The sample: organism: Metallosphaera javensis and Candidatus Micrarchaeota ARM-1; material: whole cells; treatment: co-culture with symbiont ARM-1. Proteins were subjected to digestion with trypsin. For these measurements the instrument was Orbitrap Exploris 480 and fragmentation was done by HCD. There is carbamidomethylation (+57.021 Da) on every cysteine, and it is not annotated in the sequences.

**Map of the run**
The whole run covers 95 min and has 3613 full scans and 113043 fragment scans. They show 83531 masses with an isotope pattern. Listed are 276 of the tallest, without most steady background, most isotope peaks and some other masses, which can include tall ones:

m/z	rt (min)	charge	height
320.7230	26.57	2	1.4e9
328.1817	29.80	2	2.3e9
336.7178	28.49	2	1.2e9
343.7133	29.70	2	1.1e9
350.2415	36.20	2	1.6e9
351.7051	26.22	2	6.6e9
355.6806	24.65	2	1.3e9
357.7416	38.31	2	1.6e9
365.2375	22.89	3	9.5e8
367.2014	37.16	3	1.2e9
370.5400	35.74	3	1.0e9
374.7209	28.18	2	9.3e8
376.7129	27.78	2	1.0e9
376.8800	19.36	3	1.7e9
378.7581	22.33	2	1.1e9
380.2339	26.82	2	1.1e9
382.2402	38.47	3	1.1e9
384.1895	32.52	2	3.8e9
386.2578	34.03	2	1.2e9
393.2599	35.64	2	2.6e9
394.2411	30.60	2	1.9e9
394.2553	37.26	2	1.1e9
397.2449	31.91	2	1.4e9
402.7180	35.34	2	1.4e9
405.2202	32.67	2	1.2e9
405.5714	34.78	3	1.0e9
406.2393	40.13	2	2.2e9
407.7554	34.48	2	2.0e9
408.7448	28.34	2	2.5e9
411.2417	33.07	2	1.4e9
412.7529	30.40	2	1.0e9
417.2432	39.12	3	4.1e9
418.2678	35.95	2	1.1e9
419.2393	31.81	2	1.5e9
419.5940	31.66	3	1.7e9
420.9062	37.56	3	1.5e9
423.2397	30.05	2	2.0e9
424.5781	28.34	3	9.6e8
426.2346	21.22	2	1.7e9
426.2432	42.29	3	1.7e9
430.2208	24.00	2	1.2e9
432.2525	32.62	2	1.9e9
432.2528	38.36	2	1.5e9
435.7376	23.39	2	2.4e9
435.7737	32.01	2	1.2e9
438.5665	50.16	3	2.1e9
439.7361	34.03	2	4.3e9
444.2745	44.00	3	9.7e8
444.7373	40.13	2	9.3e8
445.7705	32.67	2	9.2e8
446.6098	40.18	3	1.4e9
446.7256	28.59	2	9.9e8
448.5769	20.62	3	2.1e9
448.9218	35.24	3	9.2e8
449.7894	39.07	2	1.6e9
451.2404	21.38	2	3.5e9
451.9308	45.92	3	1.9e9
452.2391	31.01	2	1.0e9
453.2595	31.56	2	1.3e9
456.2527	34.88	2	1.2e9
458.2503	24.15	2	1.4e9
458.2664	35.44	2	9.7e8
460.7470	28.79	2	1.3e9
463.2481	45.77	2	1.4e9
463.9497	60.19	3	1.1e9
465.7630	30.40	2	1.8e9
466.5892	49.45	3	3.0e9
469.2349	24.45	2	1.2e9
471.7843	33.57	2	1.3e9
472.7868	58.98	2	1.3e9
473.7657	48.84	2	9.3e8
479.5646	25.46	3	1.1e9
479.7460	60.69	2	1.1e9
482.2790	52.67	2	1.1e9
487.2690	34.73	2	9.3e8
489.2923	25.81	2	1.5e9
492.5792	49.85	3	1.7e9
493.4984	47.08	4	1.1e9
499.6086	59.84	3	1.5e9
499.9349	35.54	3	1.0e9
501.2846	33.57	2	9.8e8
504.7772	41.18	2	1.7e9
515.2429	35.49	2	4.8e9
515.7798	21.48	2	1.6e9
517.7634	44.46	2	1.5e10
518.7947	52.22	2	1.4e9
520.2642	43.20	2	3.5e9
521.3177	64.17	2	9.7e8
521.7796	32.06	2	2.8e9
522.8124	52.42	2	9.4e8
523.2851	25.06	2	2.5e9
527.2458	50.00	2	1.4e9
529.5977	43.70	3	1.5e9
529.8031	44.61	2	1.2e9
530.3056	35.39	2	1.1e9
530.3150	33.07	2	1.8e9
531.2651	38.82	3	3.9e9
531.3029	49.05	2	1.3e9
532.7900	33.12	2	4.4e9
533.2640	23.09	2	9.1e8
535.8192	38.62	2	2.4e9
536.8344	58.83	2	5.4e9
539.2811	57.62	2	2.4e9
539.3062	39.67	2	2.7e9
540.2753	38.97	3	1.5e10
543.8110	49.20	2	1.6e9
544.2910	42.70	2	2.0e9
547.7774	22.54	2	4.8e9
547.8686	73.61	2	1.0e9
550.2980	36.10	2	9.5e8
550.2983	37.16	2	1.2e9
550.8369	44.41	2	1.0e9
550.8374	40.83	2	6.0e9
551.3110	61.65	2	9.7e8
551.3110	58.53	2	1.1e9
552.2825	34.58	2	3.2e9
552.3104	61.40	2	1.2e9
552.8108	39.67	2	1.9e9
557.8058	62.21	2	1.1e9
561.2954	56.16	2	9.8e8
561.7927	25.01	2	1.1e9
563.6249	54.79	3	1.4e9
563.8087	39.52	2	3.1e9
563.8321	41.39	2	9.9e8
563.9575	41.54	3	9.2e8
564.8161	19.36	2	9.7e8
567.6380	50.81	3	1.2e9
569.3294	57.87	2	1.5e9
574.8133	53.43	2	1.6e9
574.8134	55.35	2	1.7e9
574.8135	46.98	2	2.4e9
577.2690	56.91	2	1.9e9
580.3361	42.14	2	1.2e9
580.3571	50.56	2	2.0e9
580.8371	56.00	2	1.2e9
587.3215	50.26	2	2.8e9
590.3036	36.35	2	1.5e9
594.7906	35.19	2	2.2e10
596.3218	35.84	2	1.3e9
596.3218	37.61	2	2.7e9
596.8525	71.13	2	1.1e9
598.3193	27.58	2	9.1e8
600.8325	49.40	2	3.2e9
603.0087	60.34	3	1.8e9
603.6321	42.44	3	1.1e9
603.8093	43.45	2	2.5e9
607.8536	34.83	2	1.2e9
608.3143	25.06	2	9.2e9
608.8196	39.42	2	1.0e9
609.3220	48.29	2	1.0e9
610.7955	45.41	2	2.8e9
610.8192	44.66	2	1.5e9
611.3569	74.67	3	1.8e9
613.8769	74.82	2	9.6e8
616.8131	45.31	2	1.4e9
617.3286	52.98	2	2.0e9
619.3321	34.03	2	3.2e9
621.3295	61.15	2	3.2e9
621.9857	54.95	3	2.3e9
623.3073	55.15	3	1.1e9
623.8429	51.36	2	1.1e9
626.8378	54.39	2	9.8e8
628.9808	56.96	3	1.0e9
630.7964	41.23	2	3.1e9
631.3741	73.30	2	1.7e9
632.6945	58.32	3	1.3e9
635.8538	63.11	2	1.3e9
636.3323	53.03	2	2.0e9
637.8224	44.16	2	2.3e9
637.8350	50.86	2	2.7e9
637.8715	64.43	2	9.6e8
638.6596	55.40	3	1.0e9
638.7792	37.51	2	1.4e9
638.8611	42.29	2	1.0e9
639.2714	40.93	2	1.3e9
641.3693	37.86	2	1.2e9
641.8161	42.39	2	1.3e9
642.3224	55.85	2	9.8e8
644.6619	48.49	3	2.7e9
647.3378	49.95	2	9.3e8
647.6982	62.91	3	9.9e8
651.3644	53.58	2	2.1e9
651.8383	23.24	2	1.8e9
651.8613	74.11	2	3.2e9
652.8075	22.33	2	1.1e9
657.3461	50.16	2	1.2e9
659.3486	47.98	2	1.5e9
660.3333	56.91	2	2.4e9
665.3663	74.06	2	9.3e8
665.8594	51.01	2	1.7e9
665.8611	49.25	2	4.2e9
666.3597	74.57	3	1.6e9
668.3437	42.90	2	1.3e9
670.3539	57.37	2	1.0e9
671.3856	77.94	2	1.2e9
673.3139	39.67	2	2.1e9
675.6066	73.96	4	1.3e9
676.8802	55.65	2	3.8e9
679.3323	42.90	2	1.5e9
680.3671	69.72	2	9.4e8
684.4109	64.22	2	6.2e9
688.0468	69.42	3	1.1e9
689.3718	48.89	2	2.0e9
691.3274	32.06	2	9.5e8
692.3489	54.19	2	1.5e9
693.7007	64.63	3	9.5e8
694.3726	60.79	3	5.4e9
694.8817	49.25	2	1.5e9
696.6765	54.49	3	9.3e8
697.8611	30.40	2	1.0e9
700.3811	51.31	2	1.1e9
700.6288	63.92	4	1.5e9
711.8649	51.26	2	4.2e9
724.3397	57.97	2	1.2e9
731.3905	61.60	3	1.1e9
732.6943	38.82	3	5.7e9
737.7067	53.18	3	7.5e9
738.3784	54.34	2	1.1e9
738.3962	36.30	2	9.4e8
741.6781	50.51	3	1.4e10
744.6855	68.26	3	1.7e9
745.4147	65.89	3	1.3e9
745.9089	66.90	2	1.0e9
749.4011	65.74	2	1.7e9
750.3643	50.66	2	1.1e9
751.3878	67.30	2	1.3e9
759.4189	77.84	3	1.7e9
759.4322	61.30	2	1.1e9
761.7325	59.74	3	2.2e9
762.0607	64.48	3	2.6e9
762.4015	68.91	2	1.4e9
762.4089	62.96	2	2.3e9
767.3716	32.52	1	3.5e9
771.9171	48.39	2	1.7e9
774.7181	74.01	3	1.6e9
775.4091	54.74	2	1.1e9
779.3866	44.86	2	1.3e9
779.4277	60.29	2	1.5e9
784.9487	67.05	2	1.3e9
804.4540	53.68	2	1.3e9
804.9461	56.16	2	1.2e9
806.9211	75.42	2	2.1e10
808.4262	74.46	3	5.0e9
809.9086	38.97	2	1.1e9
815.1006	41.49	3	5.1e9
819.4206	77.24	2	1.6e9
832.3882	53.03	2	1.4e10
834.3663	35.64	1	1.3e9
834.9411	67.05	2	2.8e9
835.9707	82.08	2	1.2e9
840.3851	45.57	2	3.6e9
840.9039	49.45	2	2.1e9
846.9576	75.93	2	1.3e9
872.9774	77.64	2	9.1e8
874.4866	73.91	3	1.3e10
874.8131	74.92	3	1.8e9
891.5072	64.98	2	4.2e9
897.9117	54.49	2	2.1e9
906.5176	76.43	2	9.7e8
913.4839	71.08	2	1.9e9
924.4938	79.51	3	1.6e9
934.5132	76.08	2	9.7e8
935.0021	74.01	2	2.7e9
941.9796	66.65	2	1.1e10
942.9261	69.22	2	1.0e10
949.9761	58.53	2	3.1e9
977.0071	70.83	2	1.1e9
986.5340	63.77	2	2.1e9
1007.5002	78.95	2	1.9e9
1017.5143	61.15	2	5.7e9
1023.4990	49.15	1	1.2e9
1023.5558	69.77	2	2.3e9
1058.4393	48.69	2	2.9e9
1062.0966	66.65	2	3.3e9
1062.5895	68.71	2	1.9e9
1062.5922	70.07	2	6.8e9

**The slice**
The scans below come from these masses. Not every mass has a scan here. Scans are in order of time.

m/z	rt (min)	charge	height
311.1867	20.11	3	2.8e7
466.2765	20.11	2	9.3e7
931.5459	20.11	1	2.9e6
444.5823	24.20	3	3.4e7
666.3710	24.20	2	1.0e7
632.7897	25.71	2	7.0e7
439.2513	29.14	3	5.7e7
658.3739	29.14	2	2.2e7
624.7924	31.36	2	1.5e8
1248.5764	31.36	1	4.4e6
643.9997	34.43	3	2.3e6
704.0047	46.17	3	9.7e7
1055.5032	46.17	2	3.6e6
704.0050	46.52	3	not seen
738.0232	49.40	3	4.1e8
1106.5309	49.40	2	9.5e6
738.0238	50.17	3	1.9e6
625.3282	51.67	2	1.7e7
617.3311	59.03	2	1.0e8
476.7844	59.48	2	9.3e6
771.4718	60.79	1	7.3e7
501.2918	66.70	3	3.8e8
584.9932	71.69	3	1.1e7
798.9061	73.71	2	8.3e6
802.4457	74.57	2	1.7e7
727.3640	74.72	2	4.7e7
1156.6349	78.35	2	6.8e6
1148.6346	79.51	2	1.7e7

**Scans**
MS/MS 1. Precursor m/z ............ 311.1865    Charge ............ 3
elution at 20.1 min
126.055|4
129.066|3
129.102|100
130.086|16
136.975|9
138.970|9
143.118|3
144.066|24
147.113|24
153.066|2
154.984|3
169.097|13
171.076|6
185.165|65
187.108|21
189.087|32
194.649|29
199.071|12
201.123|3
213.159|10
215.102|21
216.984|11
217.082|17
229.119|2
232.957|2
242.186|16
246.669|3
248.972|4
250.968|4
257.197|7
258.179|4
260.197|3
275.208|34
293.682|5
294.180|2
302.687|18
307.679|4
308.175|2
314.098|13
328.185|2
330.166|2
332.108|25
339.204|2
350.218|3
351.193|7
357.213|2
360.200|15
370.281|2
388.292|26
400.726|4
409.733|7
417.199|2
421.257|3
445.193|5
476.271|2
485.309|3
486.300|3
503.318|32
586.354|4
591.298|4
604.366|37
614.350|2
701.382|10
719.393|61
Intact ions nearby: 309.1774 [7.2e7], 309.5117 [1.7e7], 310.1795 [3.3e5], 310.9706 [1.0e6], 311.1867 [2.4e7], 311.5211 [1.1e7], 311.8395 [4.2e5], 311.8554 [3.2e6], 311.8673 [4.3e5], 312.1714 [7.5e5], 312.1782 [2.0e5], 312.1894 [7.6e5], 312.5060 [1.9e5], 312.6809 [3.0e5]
Leading candidate: LVDTDLKK [almost certain]
Annotation:
129.10 → y1-H2O
130.09 → y1-NH3
147.11 → y1
185.17 → a2
187.11 → VD-CO internal
189.09 → DT-CO internal
194.65 → y3++
199.07 → DT-H2O internal
201.12 → DL-CO internal
213.16 → b2
215.10 → VD internal
217.08 → DT internal
229.12 → DL internal
242.19 → LK internal
257.20 → y2-H2O
258.18 → y2-NH3
275.21 → y2
293.68 → y5-H2O++
302.69 → y5++
314.10 → DTD-H2O internal
328.19 → b3
330.17 → TDL internal
332.11 → DTD internal
351.19 → y6-H2O++
357.21 → DLK internal
360.20 → y6++
370.28 → y3-H2O
388.29 → y3
400.73 → y7-H2O++
409.73 → y7++
445.19 → DTDL internal
485.31 → y4-H2O
503.32 → y4
586.35 → y5-H2O
604.37 → y5
701.38 → y6-H2O
719.39 → y6

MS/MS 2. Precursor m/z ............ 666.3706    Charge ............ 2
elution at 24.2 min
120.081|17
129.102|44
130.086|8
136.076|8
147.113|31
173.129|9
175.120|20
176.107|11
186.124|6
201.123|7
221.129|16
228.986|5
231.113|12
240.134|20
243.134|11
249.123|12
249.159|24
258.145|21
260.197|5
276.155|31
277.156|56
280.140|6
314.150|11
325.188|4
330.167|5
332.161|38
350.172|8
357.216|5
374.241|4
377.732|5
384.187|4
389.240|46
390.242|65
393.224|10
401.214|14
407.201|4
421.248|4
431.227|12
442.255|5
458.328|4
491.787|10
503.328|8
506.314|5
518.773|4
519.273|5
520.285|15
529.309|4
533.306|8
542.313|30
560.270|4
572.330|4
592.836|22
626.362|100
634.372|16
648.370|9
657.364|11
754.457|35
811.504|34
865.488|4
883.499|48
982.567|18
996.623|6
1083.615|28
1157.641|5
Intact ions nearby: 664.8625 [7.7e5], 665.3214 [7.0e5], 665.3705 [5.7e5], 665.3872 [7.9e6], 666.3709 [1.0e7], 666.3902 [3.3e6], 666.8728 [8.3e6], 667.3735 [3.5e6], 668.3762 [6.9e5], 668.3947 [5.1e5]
Leading candidate: TSM[Oxidation]GKPVQINLK [highly likely]
Annotation:
129.10 → y1-H2O
130.09 → y1-NH3
147.11 → y1
260.20 → y2
357.22 → y3-NH3
374.24 → y3
572.33 → y10++
634.37 → precursor-CH4SO++
657.36 → precursor-H2O++
811.50 → y7
996.62 → y9

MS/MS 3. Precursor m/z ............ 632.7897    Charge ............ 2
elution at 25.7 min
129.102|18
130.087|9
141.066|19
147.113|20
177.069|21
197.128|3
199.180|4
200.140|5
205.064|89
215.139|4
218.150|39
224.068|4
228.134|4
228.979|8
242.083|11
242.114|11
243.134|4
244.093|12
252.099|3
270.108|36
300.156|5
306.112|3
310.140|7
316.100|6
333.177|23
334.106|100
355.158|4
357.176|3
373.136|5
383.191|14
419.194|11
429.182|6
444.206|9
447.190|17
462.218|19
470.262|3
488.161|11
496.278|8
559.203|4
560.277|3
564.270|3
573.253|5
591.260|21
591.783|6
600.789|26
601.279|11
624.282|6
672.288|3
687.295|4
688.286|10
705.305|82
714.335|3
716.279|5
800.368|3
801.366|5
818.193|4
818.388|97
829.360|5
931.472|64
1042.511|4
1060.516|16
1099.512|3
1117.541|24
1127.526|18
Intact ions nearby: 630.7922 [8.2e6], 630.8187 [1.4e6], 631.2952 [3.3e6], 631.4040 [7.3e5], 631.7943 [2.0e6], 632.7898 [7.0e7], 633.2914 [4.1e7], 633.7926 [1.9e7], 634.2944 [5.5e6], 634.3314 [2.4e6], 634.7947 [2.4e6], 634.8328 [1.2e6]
Leading candidate: M[Oxidation]GEIINEEDAK [almost certain]
Annotation:
129.10 → y1-H2O
130.09 → y1-NH3
141.07 → b2-CH4SO
147.11 → y1
177.07 → a2
200.14 → y2-H2O
205.06 → b2
215.14 → EI-CO internal
218.15 → y2
228.13 → IN internal
243.13 → EI internal
244.09 → NE internal
270.11 → b3-CH4SO
300.16 → GEI internal
306.11 → a3
333.18 → y3
334.11 → b3
357.18 → INE internal
373.14 → NEE internal
383.19 → b4-CH4SO
419.19 → a4
429.18 → b4-H2O
444.21 → y4-H2O
447.19 → b4
462.22 → y4
470.26 → EIIN internal
488.16 → NEED internal
496.28 → b5-CH4SO
560.28 → b5
573.25 → y5-H2O
591.26 → y5
600.79 → precursor-CH4SO++
624.28 → precursor-NH3++
687.30 → y6-H2O
705.31 → y6
801.37 → y7-NH3
818.39 → y7
931.47 → y8
1042.51 → y9-H2O
1060.52 → y9
1117.54 → y10

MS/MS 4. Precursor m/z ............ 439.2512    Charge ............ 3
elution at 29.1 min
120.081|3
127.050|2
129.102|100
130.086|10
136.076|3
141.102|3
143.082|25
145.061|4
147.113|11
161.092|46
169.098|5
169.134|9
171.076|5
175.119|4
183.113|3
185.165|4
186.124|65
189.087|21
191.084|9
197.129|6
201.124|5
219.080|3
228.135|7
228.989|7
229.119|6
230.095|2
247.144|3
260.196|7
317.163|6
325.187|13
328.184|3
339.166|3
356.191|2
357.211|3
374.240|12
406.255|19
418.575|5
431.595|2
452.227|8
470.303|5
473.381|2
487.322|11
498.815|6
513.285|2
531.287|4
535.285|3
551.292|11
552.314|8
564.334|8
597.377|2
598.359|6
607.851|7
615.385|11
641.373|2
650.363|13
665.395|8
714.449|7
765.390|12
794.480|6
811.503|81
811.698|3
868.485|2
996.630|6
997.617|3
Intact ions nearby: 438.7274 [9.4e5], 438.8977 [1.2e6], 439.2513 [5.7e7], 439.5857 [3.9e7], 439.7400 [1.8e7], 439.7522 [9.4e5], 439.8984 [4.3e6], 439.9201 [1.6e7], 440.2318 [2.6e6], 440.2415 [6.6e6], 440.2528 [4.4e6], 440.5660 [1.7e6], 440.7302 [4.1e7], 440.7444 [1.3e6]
Compared with scan 2, the neutral mass is about 15.99 Da lighter. The peaks in common include scan 2's y1, y2, y3, y7 and y9. Shifted by that mass, divided by the ion's charge: that scan's y10++ to 564.33.
Leading candidate: TSMGKPVQINLK [almost certain]
Annotation:
129.10 → y1-H2O
130.09 → y1-NH3
147.11 → y1
161.09 → a2
169.13 → PV-CO internal
171.08 → b2-H2O
186.12 → GK internal
189.09 → b2
191.08 → SM-CO internal
197.13 → PV internal
219.08 → SM internal
228.14 → VQ internal
260.20 → y2
317.16 → MGK internal
325.19 → PVQ internal
356.19 → QIN internal
357.21 → y3-NH3
374.24 → y3
406.26 → y7++
470.30 → y8++
487.32 → y4
498.82 → y9++
552.31 → PVQIN internal
564.33 → y10++
598.36 → y5-NH3
607.85 → y11++
615.39 → y5
665.40 → PVQINL internal
714.45 → y6
794.48 → y7-NH3
811.50 → y7
996.63 → y9

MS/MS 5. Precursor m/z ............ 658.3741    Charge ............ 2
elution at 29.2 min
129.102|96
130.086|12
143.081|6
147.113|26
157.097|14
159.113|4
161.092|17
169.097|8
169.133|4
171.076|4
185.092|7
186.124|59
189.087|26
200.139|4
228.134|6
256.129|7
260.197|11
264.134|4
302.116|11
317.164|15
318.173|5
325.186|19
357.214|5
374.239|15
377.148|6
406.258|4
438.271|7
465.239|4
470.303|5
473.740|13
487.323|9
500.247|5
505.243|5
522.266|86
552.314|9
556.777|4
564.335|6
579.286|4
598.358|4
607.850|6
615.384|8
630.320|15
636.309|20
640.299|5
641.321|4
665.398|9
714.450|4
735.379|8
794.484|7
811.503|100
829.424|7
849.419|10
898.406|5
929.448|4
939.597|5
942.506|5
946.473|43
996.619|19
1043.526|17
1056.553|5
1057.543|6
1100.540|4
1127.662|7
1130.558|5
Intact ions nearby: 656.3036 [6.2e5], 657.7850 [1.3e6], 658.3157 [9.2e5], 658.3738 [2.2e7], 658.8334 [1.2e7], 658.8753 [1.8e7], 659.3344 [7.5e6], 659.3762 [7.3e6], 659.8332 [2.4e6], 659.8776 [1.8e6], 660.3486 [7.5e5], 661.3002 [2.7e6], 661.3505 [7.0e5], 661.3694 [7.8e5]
Same neutral mass as scan 4, in a different charge state and at about the same time. The peaks in common include scan 4's y5, y6, y7, y7++, y8++, y9, y10++ and y11++.
Leading candidate: TSMGKPVQINLK [almost certain]
Annotation:
129.10 → y1-H2O
130.09 → y1-NH3
147.11 → y1
161.09 → a2
171.08 → b2-H2O
189.09 → b2
260.20 → y2
302.12 → b3-H2O
317.16 → MGK internal
325.19 → PVQ internal
357.21 → y3-NH3
374.24 → y3
377.15 → b4
406.26 → y7++
438.27 → PVQI internal
470.30 → y8++
487.32 → y4
505.24 → b5
552.31 → PVQIN internal
564.34 → y10++
598.36 → y5-NH3
607.85 → y11++
615.38 → y5
665.40 → PVQINL internal
714.45 → y6
794.48 → y7-NH3
811.50 → y7
829.42 → b8
939.60 → y8
942.51 → b9
996.62 → y9
1056.55 → b10
1127.66 → y10
Another precursor seems to contribute: VSSPPNVGGGFGNK, 2+, precursor 658.83. Ions: y5 522.27, y6 579.29, y7 636.31, y8 735.38, y9 849.42, y10 946.47, y11 1043.53, y12 1130.56

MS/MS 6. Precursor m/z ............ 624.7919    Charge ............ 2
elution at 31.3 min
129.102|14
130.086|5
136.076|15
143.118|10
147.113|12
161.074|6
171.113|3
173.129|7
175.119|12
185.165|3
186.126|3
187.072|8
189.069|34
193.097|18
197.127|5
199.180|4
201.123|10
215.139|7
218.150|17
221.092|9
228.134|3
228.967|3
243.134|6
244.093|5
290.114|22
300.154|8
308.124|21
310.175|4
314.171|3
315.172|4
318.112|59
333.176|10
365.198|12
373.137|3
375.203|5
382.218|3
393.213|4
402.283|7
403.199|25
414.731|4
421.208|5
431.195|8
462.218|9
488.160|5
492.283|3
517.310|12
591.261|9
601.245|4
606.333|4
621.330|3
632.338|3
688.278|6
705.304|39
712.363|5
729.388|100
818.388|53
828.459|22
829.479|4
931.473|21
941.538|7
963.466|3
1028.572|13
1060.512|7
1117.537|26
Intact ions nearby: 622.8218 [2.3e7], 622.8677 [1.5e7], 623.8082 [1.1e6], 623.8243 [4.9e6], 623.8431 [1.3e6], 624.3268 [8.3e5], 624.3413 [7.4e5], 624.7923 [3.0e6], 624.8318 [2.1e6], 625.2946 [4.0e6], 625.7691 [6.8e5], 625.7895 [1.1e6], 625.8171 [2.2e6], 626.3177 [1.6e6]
Relative to scan 3, this peptide measures about 16.00 Da lighter. Shared peaks include scan 3's y3, y4, y5, y6, y7, y8, y9 and y10. Shifted by that mass: scan 3's b2 to 189.07, b3 to 318.11, b4 to 431.20.
Leading candidate: MGEIINEEDAK [almost certain]
Annotation:
129.10 → y1-H2O
130.09 → y1-NH3
147.11 → y1
161.07 → a2
187.07 → GE internal
189.07 → b2
201.12 → y2-NH3
215.14 → EI-CO internal
218.15 → y2
228.13 → IN internal
243.13 → EI internal
244.09 → NE internal
290.11 → a3
300.15 → GEI internal
318.11 → b3
333.18 → y3
373.14 → NEE internal
403.20 → a4
431.20 → b4
462.22 → y4
488.16 → NEED internal
591.26 → y5
688.28 → y6-NH3
705.30 → y6
818.39 → y7
931.47 → y8
1060.51 → y9
1117.54 → y10

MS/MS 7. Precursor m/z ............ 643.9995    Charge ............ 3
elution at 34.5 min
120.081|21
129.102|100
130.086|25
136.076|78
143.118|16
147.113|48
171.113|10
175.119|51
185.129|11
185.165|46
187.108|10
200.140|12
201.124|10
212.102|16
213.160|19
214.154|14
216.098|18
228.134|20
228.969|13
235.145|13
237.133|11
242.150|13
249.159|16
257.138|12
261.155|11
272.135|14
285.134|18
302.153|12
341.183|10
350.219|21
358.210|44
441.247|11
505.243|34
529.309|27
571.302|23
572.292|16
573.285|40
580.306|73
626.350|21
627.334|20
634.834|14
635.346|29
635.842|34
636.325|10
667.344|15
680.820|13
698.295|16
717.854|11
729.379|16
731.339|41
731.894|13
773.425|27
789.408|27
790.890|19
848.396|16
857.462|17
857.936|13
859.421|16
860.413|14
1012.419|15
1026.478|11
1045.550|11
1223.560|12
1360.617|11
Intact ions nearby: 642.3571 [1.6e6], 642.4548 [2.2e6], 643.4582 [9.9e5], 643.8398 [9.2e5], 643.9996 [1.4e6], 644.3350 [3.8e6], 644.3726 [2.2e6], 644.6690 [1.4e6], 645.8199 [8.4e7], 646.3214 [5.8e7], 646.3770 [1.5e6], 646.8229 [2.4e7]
Leading candidate: IVHFFEHYKELEPNK [almost certain]
Annotation:
120.08 → immonium F
129.10 → y1-H2O
130.09 → y1-NH3
136.08 → immonium Y
147.11 → y1
185.17 → a2
213.16 → b2
261.16 → y2
341.18 → y3-NH3
350.22 → b3
358.21 → y3
573.29 → y13+++
626.35 → b5-H2O
729.38 → y6
790.89 → y12++
859.42 → y13++

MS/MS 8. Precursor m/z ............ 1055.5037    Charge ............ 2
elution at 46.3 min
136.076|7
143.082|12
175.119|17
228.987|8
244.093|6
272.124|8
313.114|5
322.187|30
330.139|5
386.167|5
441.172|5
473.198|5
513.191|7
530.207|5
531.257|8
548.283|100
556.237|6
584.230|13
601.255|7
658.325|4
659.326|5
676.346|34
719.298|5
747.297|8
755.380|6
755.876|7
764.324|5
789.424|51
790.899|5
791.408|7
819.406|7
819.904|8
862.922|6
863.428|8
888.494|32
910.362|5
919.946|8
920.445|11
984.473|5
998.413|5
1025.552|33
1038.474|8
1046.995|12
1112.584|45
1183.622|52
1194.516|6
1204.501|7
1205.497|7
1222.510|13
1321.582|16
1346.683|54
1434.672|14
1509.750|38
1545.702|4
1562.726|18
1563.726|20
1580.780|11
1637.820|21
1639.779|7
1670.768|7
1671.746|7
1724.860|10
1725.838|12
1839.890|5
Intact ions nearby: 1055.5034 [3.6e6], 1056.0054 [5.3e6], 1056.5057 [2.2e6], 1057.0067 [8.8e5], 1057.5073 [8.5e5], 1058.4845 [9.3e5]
Leading candidate: AAENSGAYYASHVLQPEFR [almost certain]
Annotation:
136.08 → immonium Y
143.08 → b2
175.12 → y1
244.09 → EN internal
272.12 → b3
322.19 → y2
330.14 → NSGA internal
386.17 → b4
473.20 → b5
513.19 → b6-NH3
531.26 → y4-NH3
548.28 → y4
584.23 → b7-NH3
601.26 → b7
658.33 → y5-H2O
676.35 → y5
747.30 → b8-NH3
755.38 → y12++
755.88 → y12++ iso1
764.32 → b8
789.42 → y6
790.90 → y13++
791.41 → y13++ iso1
819.41 → y14++
819.90 → y14++ iso1
862.92 → y15++
863.43 → y15++ iso1
888.49 → y7
910.36 → b9-NH3
919.95 → y16++
920.45 → y16++ iso1
984.47 → y17++
998.41 → b10
1025.55 → y8
1047.00 → precursor-NH3++
1112.58 → y9
1183.62 → y10
1194.52 → a12
1204.50 → b12-H2O
1205.50 → b12-NH3
1222.51 → b12
1321.58 → b13
1346.68 → y11
1434.67 → b14
1509.75 → y12
1545.70 → b15-NH3
1562.73 → b15
1563.73 → b15 iso1
1580.78 → y13
1637.82 → y14
1724.86 → y15

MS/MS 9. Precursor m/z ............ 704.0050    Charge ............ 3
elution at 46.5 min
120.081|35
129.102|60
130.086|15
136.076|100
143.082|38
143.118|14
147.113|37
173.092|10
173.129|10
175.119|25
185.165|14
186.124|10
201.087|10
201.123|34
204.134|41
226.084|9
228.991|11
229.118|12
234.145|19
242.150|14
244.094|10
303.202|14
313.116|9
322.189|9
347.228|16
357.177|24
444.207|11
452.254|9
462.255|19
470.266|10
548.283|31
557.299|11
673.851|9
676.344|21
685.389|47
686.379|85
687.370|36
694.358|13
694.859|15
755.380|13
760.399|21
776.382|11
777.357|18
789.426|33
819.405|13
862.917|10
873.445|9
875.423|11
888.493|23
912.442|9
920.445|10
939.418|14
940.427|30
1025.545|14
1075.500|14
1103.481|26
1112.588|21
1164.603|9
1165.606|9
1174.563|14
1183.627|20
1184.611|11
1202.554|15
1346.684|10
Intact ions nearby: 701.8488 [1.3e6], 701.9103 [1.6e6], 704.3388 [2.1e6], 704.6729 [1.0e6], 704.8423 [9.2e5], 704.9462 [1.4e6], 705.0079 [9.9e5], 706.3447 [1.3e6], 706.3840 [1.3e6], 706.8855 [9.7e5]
The same neutral mass as scan 8, at another charge and at about the same time. Shared peaks include scan 8's y7, y8, y9, y10, y11, y12++, y14++ and y15++.
Leading candidate: AAENSGAYYASHVLQPEFR [almost certain]
Annotation:
120.08 → immonium F
136.08 → immonium Y
143.08 → b2
175.12 → y1
322.19 → y2
548.28 → y4
673.85 → y11++
676.34 → y5
755.38 → y12++
789.43 → y6
819.41 → y14++
862.92 → y15++
888.49 → y7
1025.55 → y8
1112.59 → y9
1165.61 → y10-H2O
1183.63 → y10
1346.68 → y11

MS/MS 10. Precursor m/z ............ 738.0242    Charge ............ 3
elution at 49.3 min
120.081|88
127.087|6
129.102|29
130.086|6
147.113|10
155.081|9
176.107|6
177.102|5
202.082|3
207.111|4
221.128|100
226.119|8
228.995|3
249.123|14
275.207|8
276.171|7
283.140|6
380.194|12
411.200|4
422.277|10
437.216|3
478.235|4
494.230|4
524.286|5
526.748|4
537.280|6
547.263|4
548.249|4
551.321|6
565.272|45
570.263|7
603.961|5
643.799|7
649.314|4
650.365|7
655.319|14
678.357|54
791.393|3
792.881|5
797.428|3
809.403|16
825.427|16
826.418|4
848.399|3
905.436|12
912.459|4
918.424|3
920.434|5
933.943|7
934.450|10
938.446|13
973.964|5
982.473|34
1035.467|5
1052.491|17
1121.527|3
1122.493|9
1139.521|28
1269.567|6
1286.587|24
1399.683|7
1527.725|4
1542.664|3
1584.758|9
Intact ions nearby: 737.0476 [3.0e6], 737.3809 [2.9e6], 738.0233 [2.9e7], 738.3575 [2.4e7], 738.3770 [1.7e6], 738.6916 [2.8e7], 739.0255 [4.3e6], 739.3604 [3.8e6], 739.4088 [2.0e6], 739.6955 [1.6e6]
Leading candidate: TFPGPQGGAIFSNEEEEFKK [almost certain]
Annotation:
120.08 → immonium F
127.09 → PG-CO internal
129.10 → y1-H2O
130.09 → y1-NH3
147.11 → y1
155.08 → PG internal
202.08 → SN internal
221.13 → a2
226.12 → PQ internal
249.12 → b2
275.21 → y2
276.17 → FK internal
283.14 → GPQ internal
380.19 → PGPQ internal
411.20 → PQGGA internal
422.28 → y3
437.22 → PGPQG internal
524.29 → PQGGAI internal
526.75 → y8++
551.32 → y4
570.26 → y9++
643.80 → y10++
655.32 → y18+++
791.39 → y6-H2O
792.88 → y14++
809.40 → y6
848.40 → y15-NH3++
905.44 → y16++
920.43 → y7-H2O
933.94 → y17++
934.45 → y17++ iso1
938.45 → y7
973.96 → y18-NH3++
982.47 → y18++
1035.47 → y8-NH3
1052.49 → y8
1122.49 → y9-NH3
1139.52 → y9
1269.57 → y10-NH3
1286.59 → y10
1399.68 → y11
1527.73 → y13
1584.76 → y14

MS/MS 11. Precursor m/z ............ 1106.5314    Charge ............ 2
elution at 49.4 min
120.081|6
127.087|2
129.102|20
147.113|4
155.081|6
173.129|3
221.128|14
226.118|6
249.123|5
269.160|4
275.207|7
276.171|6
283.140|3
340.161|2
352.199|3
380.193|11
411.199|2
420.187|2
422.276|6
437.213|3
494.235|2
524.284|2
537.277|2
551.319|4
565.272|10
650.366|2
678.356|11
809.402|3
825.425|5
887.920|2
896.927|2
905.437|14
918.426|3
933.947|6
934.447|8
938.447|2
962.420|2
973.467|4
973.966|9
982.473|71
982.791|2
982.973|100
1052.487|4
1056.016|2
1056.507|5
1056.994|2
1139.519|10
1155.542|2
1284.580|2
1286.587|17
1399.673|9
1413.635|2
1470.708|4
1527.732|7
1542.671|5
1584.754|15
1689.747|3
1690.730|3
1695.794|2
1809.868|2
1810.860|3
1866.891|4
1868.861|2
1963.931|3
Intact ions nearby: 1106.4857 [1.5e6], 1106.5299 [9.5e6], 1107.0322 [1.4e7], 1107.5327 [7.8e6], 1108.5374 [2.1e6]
Same neutral mass as scan 10, at another charge and at about the same time. The peaks in common include that scan's y9, y10, y11, y13, y14, y16++, y17++ and y18++.
Leading candidate: TFPGPQGGAIFSNEEEEFKK [almost certain]
Annotation:
120.08 → immonium F
127.09 → PG-CO internal
129.10 → y1-H2O
147.11 → y1
155.08 → PG internal
221.13 → a2
226.12 → PQ internal
249.12 → b2
275.21 → y2
276.17 → FK internal
283.14 → GPQ internal
340.16 → GPQG internal
380.19 → PGPQ internal
411.20 → PQGGA internal
422.28 → y3
437.21 → PGPQG internal
494.24 → PGPQGG internal
524.28 → PQGGAI internal
551.32 → y4
809.40 → y6
896.93 → y16-NH3++
905.44 → y16++
933.95 → y17++
934.45 → y17++ iso1
938.45 → y7
973.47 → y18-H2O++
973.97 → y18-NH3++
982.47 → y18++
982.97 → y18++ iso1
1052.49 → y8
1056.02 → y19++
1056.51 → b11-NH3
1139.52 → y9
1286.59 → y10
1399.67 → y11
1470.71 → y12
1527.73 → y13
1584.75 → y14
1695.79 → y15-NH3
1809.87 → y16
1810.86 → y16 iso1
1866.89 → y17
1963.93 → y18

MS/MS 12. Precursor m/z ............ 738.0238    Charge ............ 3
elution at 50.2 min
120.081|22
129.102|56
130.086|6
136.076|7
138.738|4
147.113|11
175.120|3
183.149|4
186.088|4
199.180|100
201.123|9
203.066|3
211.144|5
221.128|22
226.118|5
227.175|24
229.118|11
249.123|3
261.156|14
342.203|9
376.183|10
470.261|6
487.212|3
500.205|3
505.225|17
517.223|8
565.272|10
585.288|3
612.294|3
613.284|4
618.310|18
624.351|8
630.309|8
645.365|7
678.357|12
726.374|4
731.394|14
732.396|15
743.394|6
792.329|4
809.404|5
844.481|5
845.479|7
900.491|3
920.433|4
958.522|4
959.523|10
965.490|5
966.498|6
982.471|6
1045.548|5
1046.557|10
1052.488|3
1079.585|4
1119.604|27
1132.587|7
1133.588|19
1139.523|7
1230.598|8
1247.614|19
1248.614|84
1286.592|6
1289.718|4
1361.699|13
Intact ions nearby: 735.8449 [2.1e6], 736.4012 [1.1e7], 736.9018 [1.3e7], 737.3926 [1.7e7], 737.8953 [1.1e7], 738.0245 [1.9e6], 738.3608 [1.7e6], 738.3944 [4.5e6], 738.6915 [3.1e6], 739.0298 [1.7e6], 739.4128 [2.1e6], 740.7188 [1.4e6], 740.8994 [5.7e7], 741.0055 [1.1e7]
Same precursor as scan 10. Recurring here: that scan's b2, y1, y6, y8, y9, y10 and y18++.
Leading candidate: TFPGPQGGAIFSNEEEEFKK [highly likely]
Annotation:
120.08 → immonium F
129.10 → y1-H2O
130.09 → y1-NH3
147.11 → y1
221.13 → a2
249.12 → b2
809.40 → y6
920.43 → y7-H2O
982.47 → y18++
1052.49 → y8
1139.52 → y9
1286.59 → y10

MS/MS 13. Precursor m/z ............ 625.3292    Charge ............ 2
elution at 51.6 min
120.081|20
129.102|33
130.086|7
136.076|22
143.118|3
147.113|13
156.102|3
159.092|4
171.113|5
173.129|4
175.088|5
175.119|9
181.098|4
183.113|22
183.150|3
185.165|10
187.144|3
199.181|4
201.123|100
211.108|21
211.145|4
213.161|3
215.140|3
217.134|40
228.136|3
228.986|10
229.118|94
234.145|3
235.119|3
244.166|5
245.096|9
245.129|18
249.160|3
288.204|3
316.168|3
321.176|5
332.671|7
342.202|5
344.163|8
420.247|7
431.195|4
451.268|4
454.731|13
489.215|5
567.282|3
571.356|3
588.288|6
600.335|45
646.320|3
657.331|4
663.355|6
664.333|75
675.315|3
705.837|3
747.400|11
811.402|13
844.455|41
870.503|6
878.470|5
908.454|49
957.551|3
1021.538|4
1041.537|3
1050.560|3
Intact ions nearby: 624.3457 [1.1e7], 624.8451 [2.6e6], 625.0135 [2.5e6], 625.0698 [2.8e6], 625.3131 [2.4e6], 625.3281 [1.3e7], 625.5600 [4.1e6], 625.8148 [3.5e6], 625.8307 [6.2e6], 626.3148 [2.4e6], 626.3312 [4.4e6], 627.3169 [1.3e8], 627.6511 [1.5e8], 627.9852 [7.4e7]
Leading candidate: EVIPFPM[Oxidation]VSSK [almost certain]
Annotation:
120.08 → immonium F
129.10 → y1-H2O
130.09 → y1-NH3
147.11 → y1
183.15 → IP-CO internal
185.17 → VI-CO internal
201.12 → a2
211.11 → b2-H2O
211.15 → IP internal
213.16 → VI internal
217.13 → PF-CO internal
229.12 → b2
234.15 → y2
245.10 → PM[Oxidation] internal
245.13 → PF internal
321.18 → y3
332.67 → y6++
342.20 → b3
344.16 → PM[Oxidation]V internal
420.25 → y4
431.20 → PM[Oxidation]VS internal
454.73 → y8++
489.22 → PFPM[Oxidation] internal
567.28 → y5
588.29 → PFPM[Oxidation]V internal
600.34 → y6-CH4SO
646.32 → y6-H2O
664.33 → y6
675.32 → PFPM[Oxidation]VS internal
747.40 → y7-CH4SO
811.40 → y7
844.46 → y8-CH4SO
908.45 → y8
1021.54 → y9

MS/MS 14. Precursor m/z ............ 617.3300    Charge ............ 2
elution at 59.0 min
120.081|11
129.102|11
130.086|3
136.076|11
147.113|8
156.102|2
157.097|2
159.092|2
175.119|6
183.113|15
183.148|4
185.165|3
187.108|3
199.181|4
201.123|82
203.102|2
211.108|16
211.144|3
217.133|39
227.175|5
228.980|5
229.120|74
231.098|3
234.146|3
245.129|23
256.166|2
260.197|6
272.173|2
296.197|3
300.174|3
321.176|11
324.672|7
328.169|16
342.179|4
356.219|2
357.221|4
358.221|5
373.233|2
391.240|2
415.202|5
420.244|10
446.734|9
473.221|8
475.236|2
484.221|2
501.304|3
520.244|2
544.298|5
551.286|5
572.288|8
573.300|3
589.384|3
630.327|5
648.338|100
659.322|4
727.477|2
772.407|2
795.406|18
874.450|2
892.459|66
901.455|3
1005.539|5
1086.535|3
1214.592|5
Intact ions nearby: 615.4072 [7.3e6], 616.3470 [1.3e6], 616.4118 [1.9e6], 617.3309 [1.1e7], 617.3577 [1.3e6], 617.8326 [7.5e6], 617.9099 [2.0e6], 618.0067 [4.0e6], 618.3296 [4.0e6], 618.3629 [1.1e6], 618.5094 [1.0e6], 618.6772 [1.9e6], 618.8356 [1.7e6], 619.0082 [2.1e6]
Against scan 13, this peptide measures about 16.00 Da lighter. Shared peaks include that scan's b2, y1, y2, y3 and y4. Moved by the same mass, divided by the ion's charge: that scan's y5 to 551.29, y6 to 648.34, y6++ to 324.67, y7 to 795.41, y8 to 892.46.
Leading candidate: EVIPFPMVSSK [almost certain]
Annotation:
120.08 → immonium F
129.10 → y1-H2O
130.09 → y1-NH3
147.11 → y1
183.15 → IP-CO internal
187.11 → VS internal
201.12 → a2
211.11 → b2-H2O
211.14 → IP internal
217.13 → PF-CO internal
229.12 → b2
234.15 → y2
245.13 → PF internal
321.18 → y3
324.67 → y6++
328.17 → PMV internal
342.18 → PFP internal
415.20 → PMVS internal
420.24 → y4
446.73 → y8++
473.22 → PFPM internal
475.24 → FPMV internal
544.30 → y10-NH3++
551.29 → y5
572.29 → PFPMV internal
630.33 → y6-H2O
648.34 → y6
659.32 → PFPMVS internal
795.41 → y7
874.45 → y8-H2O
892.46 → y8
1005.54 → y9
Another precursor seems to contribute: VGVLGVIGAGQEAEFHIR, 3+, precursor 618.01. Ions: b2 157.10, y1 175.12, b3 256.17, y6 772.41, y7 901.46, y9 1086.54, y11 1214.59

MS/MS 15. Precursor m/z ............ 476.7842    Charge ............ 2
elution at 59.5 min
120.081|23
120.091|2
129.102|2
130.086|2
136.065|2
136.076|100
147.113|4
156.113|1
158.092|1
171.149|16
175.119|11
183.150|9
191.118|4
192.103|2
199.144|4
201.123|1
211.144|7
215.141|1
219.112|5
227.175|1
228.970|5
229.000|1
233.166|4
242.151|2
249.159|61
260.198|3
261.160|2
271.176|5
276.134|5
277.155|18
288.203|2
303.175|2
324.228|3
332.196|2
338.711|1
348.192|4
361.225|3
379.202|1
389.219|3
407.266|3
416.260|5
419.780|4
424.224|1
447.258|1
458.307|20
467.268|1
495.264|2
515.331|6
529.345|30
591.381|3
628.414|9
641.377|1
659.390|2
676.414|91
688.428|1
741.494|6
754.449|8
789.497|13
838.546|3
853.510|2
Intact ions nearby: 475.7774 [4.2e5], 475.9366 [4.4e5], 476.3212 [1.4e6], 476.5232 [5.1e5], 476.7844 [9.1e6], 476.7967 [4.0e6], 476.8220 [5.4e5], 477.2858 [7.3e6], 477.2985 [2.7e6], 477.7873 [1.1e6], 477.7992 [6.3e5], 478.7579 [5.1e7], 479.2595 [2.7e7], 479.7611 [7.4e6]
Leading candidate: YLFAGILR [almost certain]
Annotation:
120.08 → immonium F
136.08 → immonium Y
158.09 → y1-NH3
175.12 → y1
191.12 → FA-CO internal
219.11 → FA internal
227.18 → IL internal
233.17 → LF-CO internal
242.15 → AGI internal
249.16 → a2
261.16 → LF internal
271.18 → y2-NH3
276.13 → FAG internal
277.16 → b2
288.20 → y2
332.20 → LFA internal
338.71 → y6++
389.22 → LFAG internal
424.22 → b3
458.31 → y4
467.27 → a4
495.26 → b4
529.35 → y5
659.39 → y6-NH3
676.41 → y6
789.50 → y7
Another precursor seems to contribute: IPLLVLAGR, 2+, precursor 476.32. Ions: b2 211.14, y3 303.18, b3 324.23, y4 416.26, y5 515.33, y6 628.41, y7 741.49, y8 838.55

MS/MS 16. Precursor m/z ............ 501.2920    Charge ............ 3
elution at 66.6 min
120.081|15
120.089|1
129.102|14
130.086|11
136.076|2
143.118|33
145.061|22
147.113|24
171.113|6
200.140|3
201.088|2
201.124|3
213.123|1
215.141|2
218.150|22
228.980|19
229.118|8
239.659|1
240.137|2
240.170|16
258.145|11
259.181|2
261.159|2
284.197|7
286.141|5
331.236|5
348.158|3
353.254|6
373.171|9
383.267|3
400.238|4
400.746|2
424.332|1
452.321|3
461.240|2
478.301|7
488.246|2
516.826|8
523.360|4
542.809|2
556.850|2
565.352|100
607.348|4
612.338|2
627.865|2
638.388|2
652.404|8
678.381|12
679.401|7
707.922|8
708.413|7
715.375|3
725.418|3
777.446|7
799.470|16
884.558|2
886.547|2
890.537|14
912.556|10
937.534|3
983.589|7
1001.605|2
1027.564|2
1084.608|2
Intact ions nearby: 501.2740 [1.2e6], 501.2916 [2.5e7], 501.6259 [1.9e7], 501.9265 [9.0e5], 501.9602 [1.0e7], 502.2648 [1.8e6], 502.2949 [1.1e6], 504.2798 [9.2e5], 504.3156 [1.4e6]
Leading candidate: SGLDPK[Methyl]LVAEFLAK [highly likely]
Annotation:
120.08 → immonium F
129.10 → y1-H2O
130.09 → y1-NH3
143.12 → GL-CO internal
145.06 → b2
147.11 → y1
171.11 → GL internal
200.14 → y2-H2O
201.09 → AE internal
201.12 → y2-NH3
218.15 → y2
229.12 → LD internal
239.66 → y4++
240.14 → b3-H2O
240.17 → PK[Methyl] internal
258.15 → b3
261.16 → FL internal
284.20 → LVA internal
286.14 → GLD internal
331.24 → y3
348.16 → AEF internal
353.25 → PK[Methyl]L internal
373.17 → b4
452.32 → PK[Methyl]LV internal
461.24 → AEFL internal
478.30 → y4
516.83 → y9++
523.36 → PK[Methyl]LVA internal
565.35 → y10++
607.35 → y5
612.34 → b6
652.40 → PK[Methyl]LVAE internal
678.38 → y6
679.40 → y12++
707.92 → y13++
725.42 → b7
777.45 → y7
890.54 → y8

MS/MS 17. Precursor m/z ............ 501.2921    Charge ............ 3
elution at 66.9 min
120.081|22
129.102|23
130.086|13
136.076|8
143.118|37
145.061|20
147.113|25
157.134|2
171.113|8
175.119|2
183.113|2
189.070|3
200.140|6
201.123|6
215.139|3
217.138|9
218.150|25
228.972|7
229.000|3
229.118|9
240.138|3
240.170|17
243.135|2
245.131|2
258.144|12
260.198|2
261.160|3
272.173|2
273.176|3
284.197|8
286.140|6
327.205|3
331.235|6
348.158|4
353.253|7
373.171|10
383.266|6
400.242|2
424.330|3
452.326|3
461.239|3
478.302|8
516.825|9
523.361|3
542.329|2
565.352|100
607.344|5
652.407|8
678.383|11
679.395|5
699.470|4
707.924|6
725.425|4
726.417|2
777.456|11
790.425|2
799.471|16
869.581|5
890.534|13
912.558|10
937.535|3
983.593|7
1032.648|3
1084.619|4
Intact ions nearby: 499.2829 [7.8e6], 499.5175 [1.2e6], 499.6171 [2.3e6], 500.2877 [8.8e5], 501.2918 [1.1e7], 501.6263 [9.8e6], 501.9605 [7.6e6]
The same precursor as scan 16 and at about the same time. The peaks in common include scan 16's y4, y5, y6, y7, y8, y9++, y10++ and y13++.
Leading candidate: SGLDPK[Methyl]LVAEFLAK [highly likely]
Annotation:
120.08 → immonium F
129.10 → y1-H2O
130.09 → y1-NH3
143.12 → GL-CO internal
145.06 → b2
147.11 → y1
171.11 → GL internal
200.14 → y2-H2O
201.12 → y2-NH3
218.15 → y2
229.12 → LD internal
240.14 → b3-H2O
240.17 → PK[Methyl] internal
258.14 → b3
261.16 → FL internal
284.20 → LVA internal
286.14 → GLD internal
331.24 → y3
348.16 → AEF internal
353.25 → PK[Methyl]L internal
373.17 → b4
452.33 → PK[Methyl]LV internal
461.24 → AEFL internal
478.30 → y4
516.83 → y9++
523.36 → PK[Methyl]LVA internal
565.35 → y10++
607.34 → y5
652.41 → PK[Methyl]LVAE internal
678.38 → y6
707.92 → y13++
725.43 → b7
777.46 → y7
890.53 → y8
1032.65 → y9

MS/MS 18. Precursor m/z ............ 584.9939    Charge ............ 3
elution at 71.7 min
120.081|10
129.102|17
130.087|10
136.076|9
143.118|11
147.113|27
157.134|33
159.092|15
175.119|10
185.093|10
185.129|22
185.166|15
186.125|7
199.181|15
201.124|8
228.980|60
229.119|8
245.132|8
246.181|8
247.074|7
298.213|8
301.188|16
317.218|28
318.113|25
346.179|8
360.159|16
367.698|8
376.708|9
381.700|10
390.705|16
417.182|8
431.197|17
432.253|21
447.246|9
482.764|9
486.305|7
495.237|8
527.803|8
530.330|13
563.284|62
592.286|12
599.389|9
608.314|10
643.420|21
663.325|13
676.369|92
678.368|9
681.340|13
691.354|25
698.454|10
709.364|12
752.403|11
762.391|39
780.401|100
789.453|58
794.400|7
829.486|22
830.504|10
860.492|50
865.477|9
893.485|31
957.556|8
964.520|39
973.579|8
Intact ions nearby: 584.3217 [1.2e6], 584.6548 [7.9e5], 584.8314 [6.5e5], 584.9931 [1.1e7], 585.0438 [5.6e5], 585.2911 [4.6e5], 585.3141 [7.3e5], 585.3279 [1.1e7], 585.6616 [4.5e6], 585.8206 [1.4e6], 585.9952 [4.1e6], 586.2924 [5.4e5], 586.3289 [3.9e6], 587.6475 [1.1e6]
Leading candidate: VGGHGSLTALAILMDAVK [almost certain]
Annotation:
129.10 → a2
130.09 → y1-NH3
147.11 → y1
157.13 → AL-CO internal
185.13 → AL internal
186.13 → a3
201.12 → SL internal
245.13 → LM internal
246.18 → y2
247.07 → MD internal
298.21 → LAI internal
317.22 → y3
318.11 → MDA internal
346.18 → b8-H2O++
360.16 → LMD internal
381.70 → b9-H2O++
390.71 → b9++
417.18 → MDAV internal
431.20 → LMDA internal
447.25 → b10++
482.76 → b11++
495.24 → b6
563.28 → y5
608.31 → b7
676.37 → y6
691.35 → b8-H2O
709.36 → b8
752.40 → a9
762.39 → b9-H2O
780.40 → b9
789.45 → y7
860.49 → y8
893.49 → b10
964.52 → b11
973.58 → y9

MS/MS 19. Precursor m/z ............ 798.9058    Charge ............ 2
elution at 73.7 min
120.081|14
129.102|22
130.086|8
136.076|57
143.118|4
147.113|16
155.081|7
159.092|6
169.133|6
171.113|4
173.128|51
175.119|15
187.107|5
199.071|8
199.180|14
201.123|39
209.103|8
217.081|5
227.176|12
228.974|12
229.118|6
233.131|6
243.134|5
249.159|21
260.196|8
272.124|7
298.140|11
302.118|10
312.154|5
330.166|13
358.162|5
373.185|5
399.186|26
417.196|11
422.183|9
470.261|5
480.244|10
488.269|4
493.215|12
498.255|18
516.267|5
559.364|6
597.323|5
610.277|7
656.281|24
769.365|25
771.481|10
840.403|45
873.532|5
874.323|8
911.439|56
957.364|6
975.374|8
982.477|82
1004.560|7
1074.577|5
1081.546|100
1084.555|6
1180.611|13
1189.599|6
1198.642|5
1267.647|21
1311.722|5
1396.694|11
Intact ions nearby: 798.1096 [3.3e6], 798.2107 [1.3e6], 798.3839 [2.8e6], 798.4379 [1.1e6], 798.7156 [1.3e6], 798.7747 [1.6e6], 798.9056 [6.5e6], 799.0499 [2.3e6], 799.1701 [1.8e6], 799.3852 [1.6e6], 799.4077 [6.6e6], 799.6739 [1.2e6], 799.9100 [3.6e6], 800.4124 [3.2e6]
Leading candidate: SIESVVAAAIYASCR [almost certain]
Annotation:
136.08 → immonium Y
143.12 → VA-CO internal
171.11 → VA internal
173.13 → a2
175.12 → y1
187.11 → SV internal
199.07 → ES-H2O internal
201.12 → b2
217.08 → ES internal
243.13 → IE internal
312.15 → b3-H2O
330.17 → b3
399.19 → b4-H2O
417.20 → b4
422.18 → y3
488.27 → a5
493.22 → y4
498.26 → b5-H2O
516.27 → b5
597.32 → b6-H2O
656.28 → y5
769.37 → y6
840.40 → y7
911.44 → y8
982.48 → y9
1081.55 → y10
1180.61 → y11
1267.65 → y12
1396.69 → y13

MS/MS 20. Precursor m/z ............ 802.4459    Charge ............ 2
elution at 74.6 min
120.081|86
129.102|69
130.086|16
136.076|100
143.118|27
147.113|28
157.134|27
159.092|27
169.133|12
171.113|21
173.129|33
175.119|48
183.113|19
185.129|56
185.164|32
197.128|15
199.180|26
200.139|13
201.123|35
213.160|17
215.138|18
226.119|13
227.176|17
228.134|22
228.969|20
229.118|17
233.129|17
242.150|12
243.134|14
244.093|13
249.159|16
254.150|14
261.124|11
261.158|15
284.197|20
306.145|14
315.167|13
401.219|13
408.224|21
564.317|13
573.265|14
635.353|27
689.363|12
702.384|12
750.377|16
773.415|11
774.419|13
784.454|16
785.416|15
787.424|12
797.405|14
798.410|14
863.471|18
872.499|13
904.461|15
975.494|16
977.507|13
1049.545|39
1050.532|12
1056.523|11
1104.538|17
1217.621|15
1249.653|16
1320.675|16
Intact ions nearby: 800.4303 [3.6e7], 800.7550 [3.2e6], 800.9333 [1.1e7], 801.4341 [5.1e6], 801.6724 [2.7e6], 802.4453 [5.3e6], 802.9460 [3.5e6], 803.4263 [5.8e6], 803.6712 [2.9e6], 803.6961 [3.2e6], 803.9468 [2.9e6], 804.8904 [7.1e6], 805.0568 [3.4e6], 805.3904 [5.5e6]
Leading candidate: LAVASIWLDAGVFNK [almost certain]
Annotation:
120.08 → immonium F
129.10 → y1-H2O
130.09 → y1-NH3
147.11 → y1
157.13 → a2
159.09 → immonium W
185.13 → b2
228.13 → AGV internal
242.15 → AVA internal
244.09 → DAG internal
261.16 → y2
284.20 → b3
408.22 → y3
564.32 → y5
635.35 → y6
750.38 → y7
863.47 → y8
1049.55 → y9
1249.65 → y11

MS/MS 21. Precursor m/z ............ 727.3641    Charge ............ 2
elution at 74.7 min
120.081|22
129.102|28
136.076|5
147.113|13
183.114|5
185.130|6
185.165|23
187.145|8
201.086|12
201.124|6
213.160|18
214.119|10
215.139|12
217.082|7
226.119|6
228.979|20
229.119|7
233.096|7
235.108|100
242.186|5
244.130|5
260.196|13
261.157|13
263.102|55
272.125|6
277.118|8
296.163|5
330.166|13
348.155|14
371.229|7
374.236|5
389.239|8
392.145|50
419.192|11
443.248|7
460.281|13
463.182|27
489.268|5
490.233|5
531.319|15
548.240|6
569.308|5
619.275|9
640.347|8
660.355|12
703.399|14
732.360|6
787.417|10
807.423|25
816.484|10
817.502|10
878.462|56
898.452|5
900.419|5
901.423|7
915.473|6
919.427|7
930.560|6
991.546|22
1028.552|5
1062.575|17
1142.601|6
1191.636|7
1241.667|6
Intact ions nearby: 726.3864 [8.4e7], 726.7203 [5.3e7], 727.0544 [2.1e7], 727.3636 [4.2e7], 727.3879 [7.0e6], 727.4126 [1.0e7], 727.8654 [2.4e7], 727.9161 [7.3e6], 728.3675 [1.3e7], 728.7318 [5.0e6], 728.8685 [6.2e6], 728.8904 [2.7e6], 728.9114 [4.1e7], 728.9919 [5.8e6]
Leading candidate: DFEAIAFEAAELK [almost certain]
Annotation:
120.08 → immonium F
129.10 → y1-H2O
147.11 → y1
185.13 → AI internal
201.09 → EA internal
235.11 → a2
242.19 → y2-H2O
260.20 → y2
263.10 → b2
272.13 → EAA internal
277.12 → FE internal
348.16 → FEA internal
371.23 → y3-H2O
389.24 → y3
392.15 → b3
419.19 → AFEA internal
443.25 → y4-NH3
460.28 → y4
463.18 → b4
531.32 → y5
660.36 → y6
807.42 → y7
878.46 → y8
991.55 → y9
1062.58 → y10

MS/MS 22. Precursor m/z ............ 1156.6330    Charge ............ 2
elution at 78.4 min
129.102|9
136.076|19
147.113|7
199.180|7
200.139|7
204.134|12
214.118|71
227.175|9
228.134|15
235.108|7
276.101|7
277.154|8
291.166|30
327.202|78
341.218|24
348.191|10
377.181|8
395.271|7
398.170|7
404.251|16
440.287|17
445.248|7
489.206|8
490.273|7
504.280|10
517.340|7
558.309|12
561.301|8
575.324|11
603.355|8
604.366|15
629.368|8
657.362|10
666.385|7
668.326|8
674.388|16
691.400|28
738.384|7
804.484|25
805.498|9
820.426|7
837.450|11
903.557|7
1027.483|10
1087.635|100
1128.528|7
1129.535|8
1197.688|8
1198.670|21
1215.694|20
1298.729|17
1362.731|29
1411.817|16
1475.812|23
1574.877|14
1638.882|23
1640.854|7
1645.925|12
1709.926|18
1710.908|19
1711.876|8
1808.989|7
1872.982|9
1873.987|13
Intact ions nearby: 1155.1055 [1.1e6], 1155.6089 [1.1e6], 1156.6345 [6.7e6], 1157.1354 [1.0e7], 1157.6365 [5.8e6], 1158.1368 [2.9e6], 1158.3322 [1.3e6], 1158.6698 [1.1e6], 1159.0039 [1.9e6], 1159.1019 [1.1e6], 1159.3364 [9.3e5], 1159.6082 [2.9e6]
Leading candidate: VNLLYAYLM[Oxidation]QPSVLSSLLSGK [almost certain]
Annotation:
129.10 → y1-H2O
136.08 → immonium Y
147.11 → y1
199.18 → LL-CO internal
200.14 → NL-CO internal
204.13 → y2
214.12 → b2
227.18 → LL internal
228.13 → NL internal
235.11 → YA internal
276.10 → M[Oxidation]Q internal
277.15 → LY internal
291.17 → y3
327.20 → b3
341.22 → NLL internal
348.19 → LYA internal
398.17 → YAY internal
404.25 → y4
440.29 → b4
504.28 → NLLY internal
517.34 → y5
603.36 → b5
604.37 → y6
657.36 → b6-NH3
674.39 → b6
691.40 → y7
804.48 → y8
820.43 → b7-NH3
837.45 → b7
903.56 → y9
1087.64 → y11
1197.69 → y12-H2O
1198.67 → y12-NH3
1215.69 → y12
1298.73 → y13-CH4SO
1362.73 → y13
1411.82 → y14-CH4SO
1475.81 → y14
1574.88 → y15-CH4SO
1638.88 → y15
1645.93 → y16-CH4SO
1709.93 → y16
1808.99 → y17-CH4SO
1872.98 → y17
1873.99 → y17 iso1

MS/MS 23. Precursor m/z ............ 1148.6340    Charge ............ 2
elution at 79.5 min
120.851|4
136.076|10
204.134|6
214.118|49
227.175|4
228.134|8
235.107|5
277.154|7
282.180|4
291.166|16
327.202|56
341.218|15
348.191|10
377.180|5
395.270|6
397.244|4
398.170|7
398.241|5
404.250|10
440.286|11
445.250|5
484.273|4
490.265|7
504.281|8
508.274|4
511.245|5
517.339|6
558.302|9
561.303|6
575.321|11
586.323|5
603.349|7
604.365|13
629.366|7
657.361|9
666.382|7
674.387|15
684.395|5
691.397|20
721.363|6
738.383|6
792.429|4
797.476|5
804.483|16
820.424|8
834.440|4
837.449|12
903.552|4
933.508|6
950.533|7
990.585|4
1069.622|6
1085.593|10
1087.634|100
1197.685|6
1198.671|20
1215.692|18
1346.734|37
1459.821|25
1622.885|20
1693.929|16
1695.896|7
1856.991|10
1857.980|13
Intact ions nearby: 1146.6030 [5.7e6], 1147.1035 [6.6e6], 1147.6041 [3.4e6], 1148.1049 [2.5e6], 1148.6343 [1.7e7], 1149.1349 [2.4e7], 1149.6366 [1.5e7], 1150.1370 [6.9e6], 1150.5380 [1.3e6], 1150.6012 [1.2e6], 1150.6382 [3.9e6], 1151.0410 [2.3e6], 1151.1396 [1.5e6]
Against scan 22, this peptide measures about 16.00 Da lighter. Shared peaks include scan 22's y4, y5, y6, y7, y8, y9, y11 and y12. Shifted by that mass: that scan's y13 to 1346.73, y14 to 1459.82, y15 to 1622.89, y16 to 1693.93, y17 to 1856.99.
Leading candidate: VNLLYAYLMQPSVLSSLLSGK [almost certain]
Annotation:
136.08 → immonium Y
204.13 → y2
214.12 → b2
227.18 → LL internal
228.13 → NL internal
235.11 → YA internal
277.15 → LY internal
291.17 → y3
327.20 → b3
341.22 → NLL internal
348.19 → LYA internal
397.24 → PSVL internal
398.17 → YAY internal
404.25 → y4
440.29 → b4
484.27 → PSVLS internal
504.28 → NLLY internal
517.34 → y5
586.32 → b5-NH3
603.35 → b5
604.37 → y6
657.36 → b6-NH3
674.39 → b6
691.40 → y7
804.48 → y8
820.42 → b7-NH3
837.45 → b7
903.55 → y9
933.51 → b8-NH3
950.53 → b8
990.59 → y10
1069.62 → y11-H2O
1087.63 → y11
1197.69 → y12-H2O
1198.67 → y12-NH3
1215.69 → y12
1346.73 → y13
1459.82 → y14
1622.89 → y15
1693.93 → y16
1856.99 → y17
1857.98 → y17 iso1

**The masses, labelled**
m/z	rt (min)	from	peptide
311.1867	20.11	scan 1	LVDTDLKK
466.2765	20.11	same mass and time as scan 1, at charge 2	LVDTDLKK
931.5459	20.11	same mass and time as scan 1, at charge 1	LVDTDLKK
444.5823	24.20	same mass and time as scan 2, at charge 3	TSM[Oxidation]GKPVQINLK
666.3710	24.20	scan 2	TSM[Oxidation]GKPVQINLK
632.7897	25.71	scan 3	M[Oxidation]GEIINEEDAK
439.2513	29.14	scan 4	TSMGKPVQINLK
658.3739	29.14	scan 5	TSMGKPVQINLK
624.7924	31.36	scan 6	MGEIINEEDAK
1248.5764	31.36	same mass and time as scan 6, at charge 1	MGEIINEEDAK
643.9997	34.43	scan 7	IVHFFEHYKELEPNK
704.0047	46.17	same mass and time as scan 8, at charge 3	AAENSGAYYASHVLQPEFR
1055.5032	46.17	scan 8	AAENSGAYYASHVLQPEFR
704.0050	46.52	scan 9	AAENSGAYYASHVLQPEFR
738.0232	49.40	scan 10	TFPGPQGGAIFSNEEEEFKK
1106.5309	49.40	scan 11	TFPGPQGGAIFSNEEEEFKK
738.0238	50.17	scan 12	TFPGPQGGAIFSNEEEEFKK
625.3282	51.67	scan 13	EVIPFPM[Oxidation]VSSK
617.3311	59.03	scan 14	EVIPFPMVSSK
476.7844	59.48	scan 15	YLFAGILR
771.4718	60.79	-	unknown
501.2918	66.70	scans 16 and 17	SGLDPK[Methyl]LVAEFLAK
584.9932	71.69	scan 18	VGGHGSLTALAILMDAVK
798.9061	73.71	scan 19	SIESVVAAAIYASCR
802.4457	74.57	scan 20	LAVASIWLDAGVFNK
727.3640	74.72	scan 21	DFEAIAFEAAELK
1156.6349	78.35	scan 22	VNLLYAYLM[Oxidation]QPSVLSSLLSGK
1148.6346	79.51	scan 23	VNLLYAYLMQPSVLSSLLSGK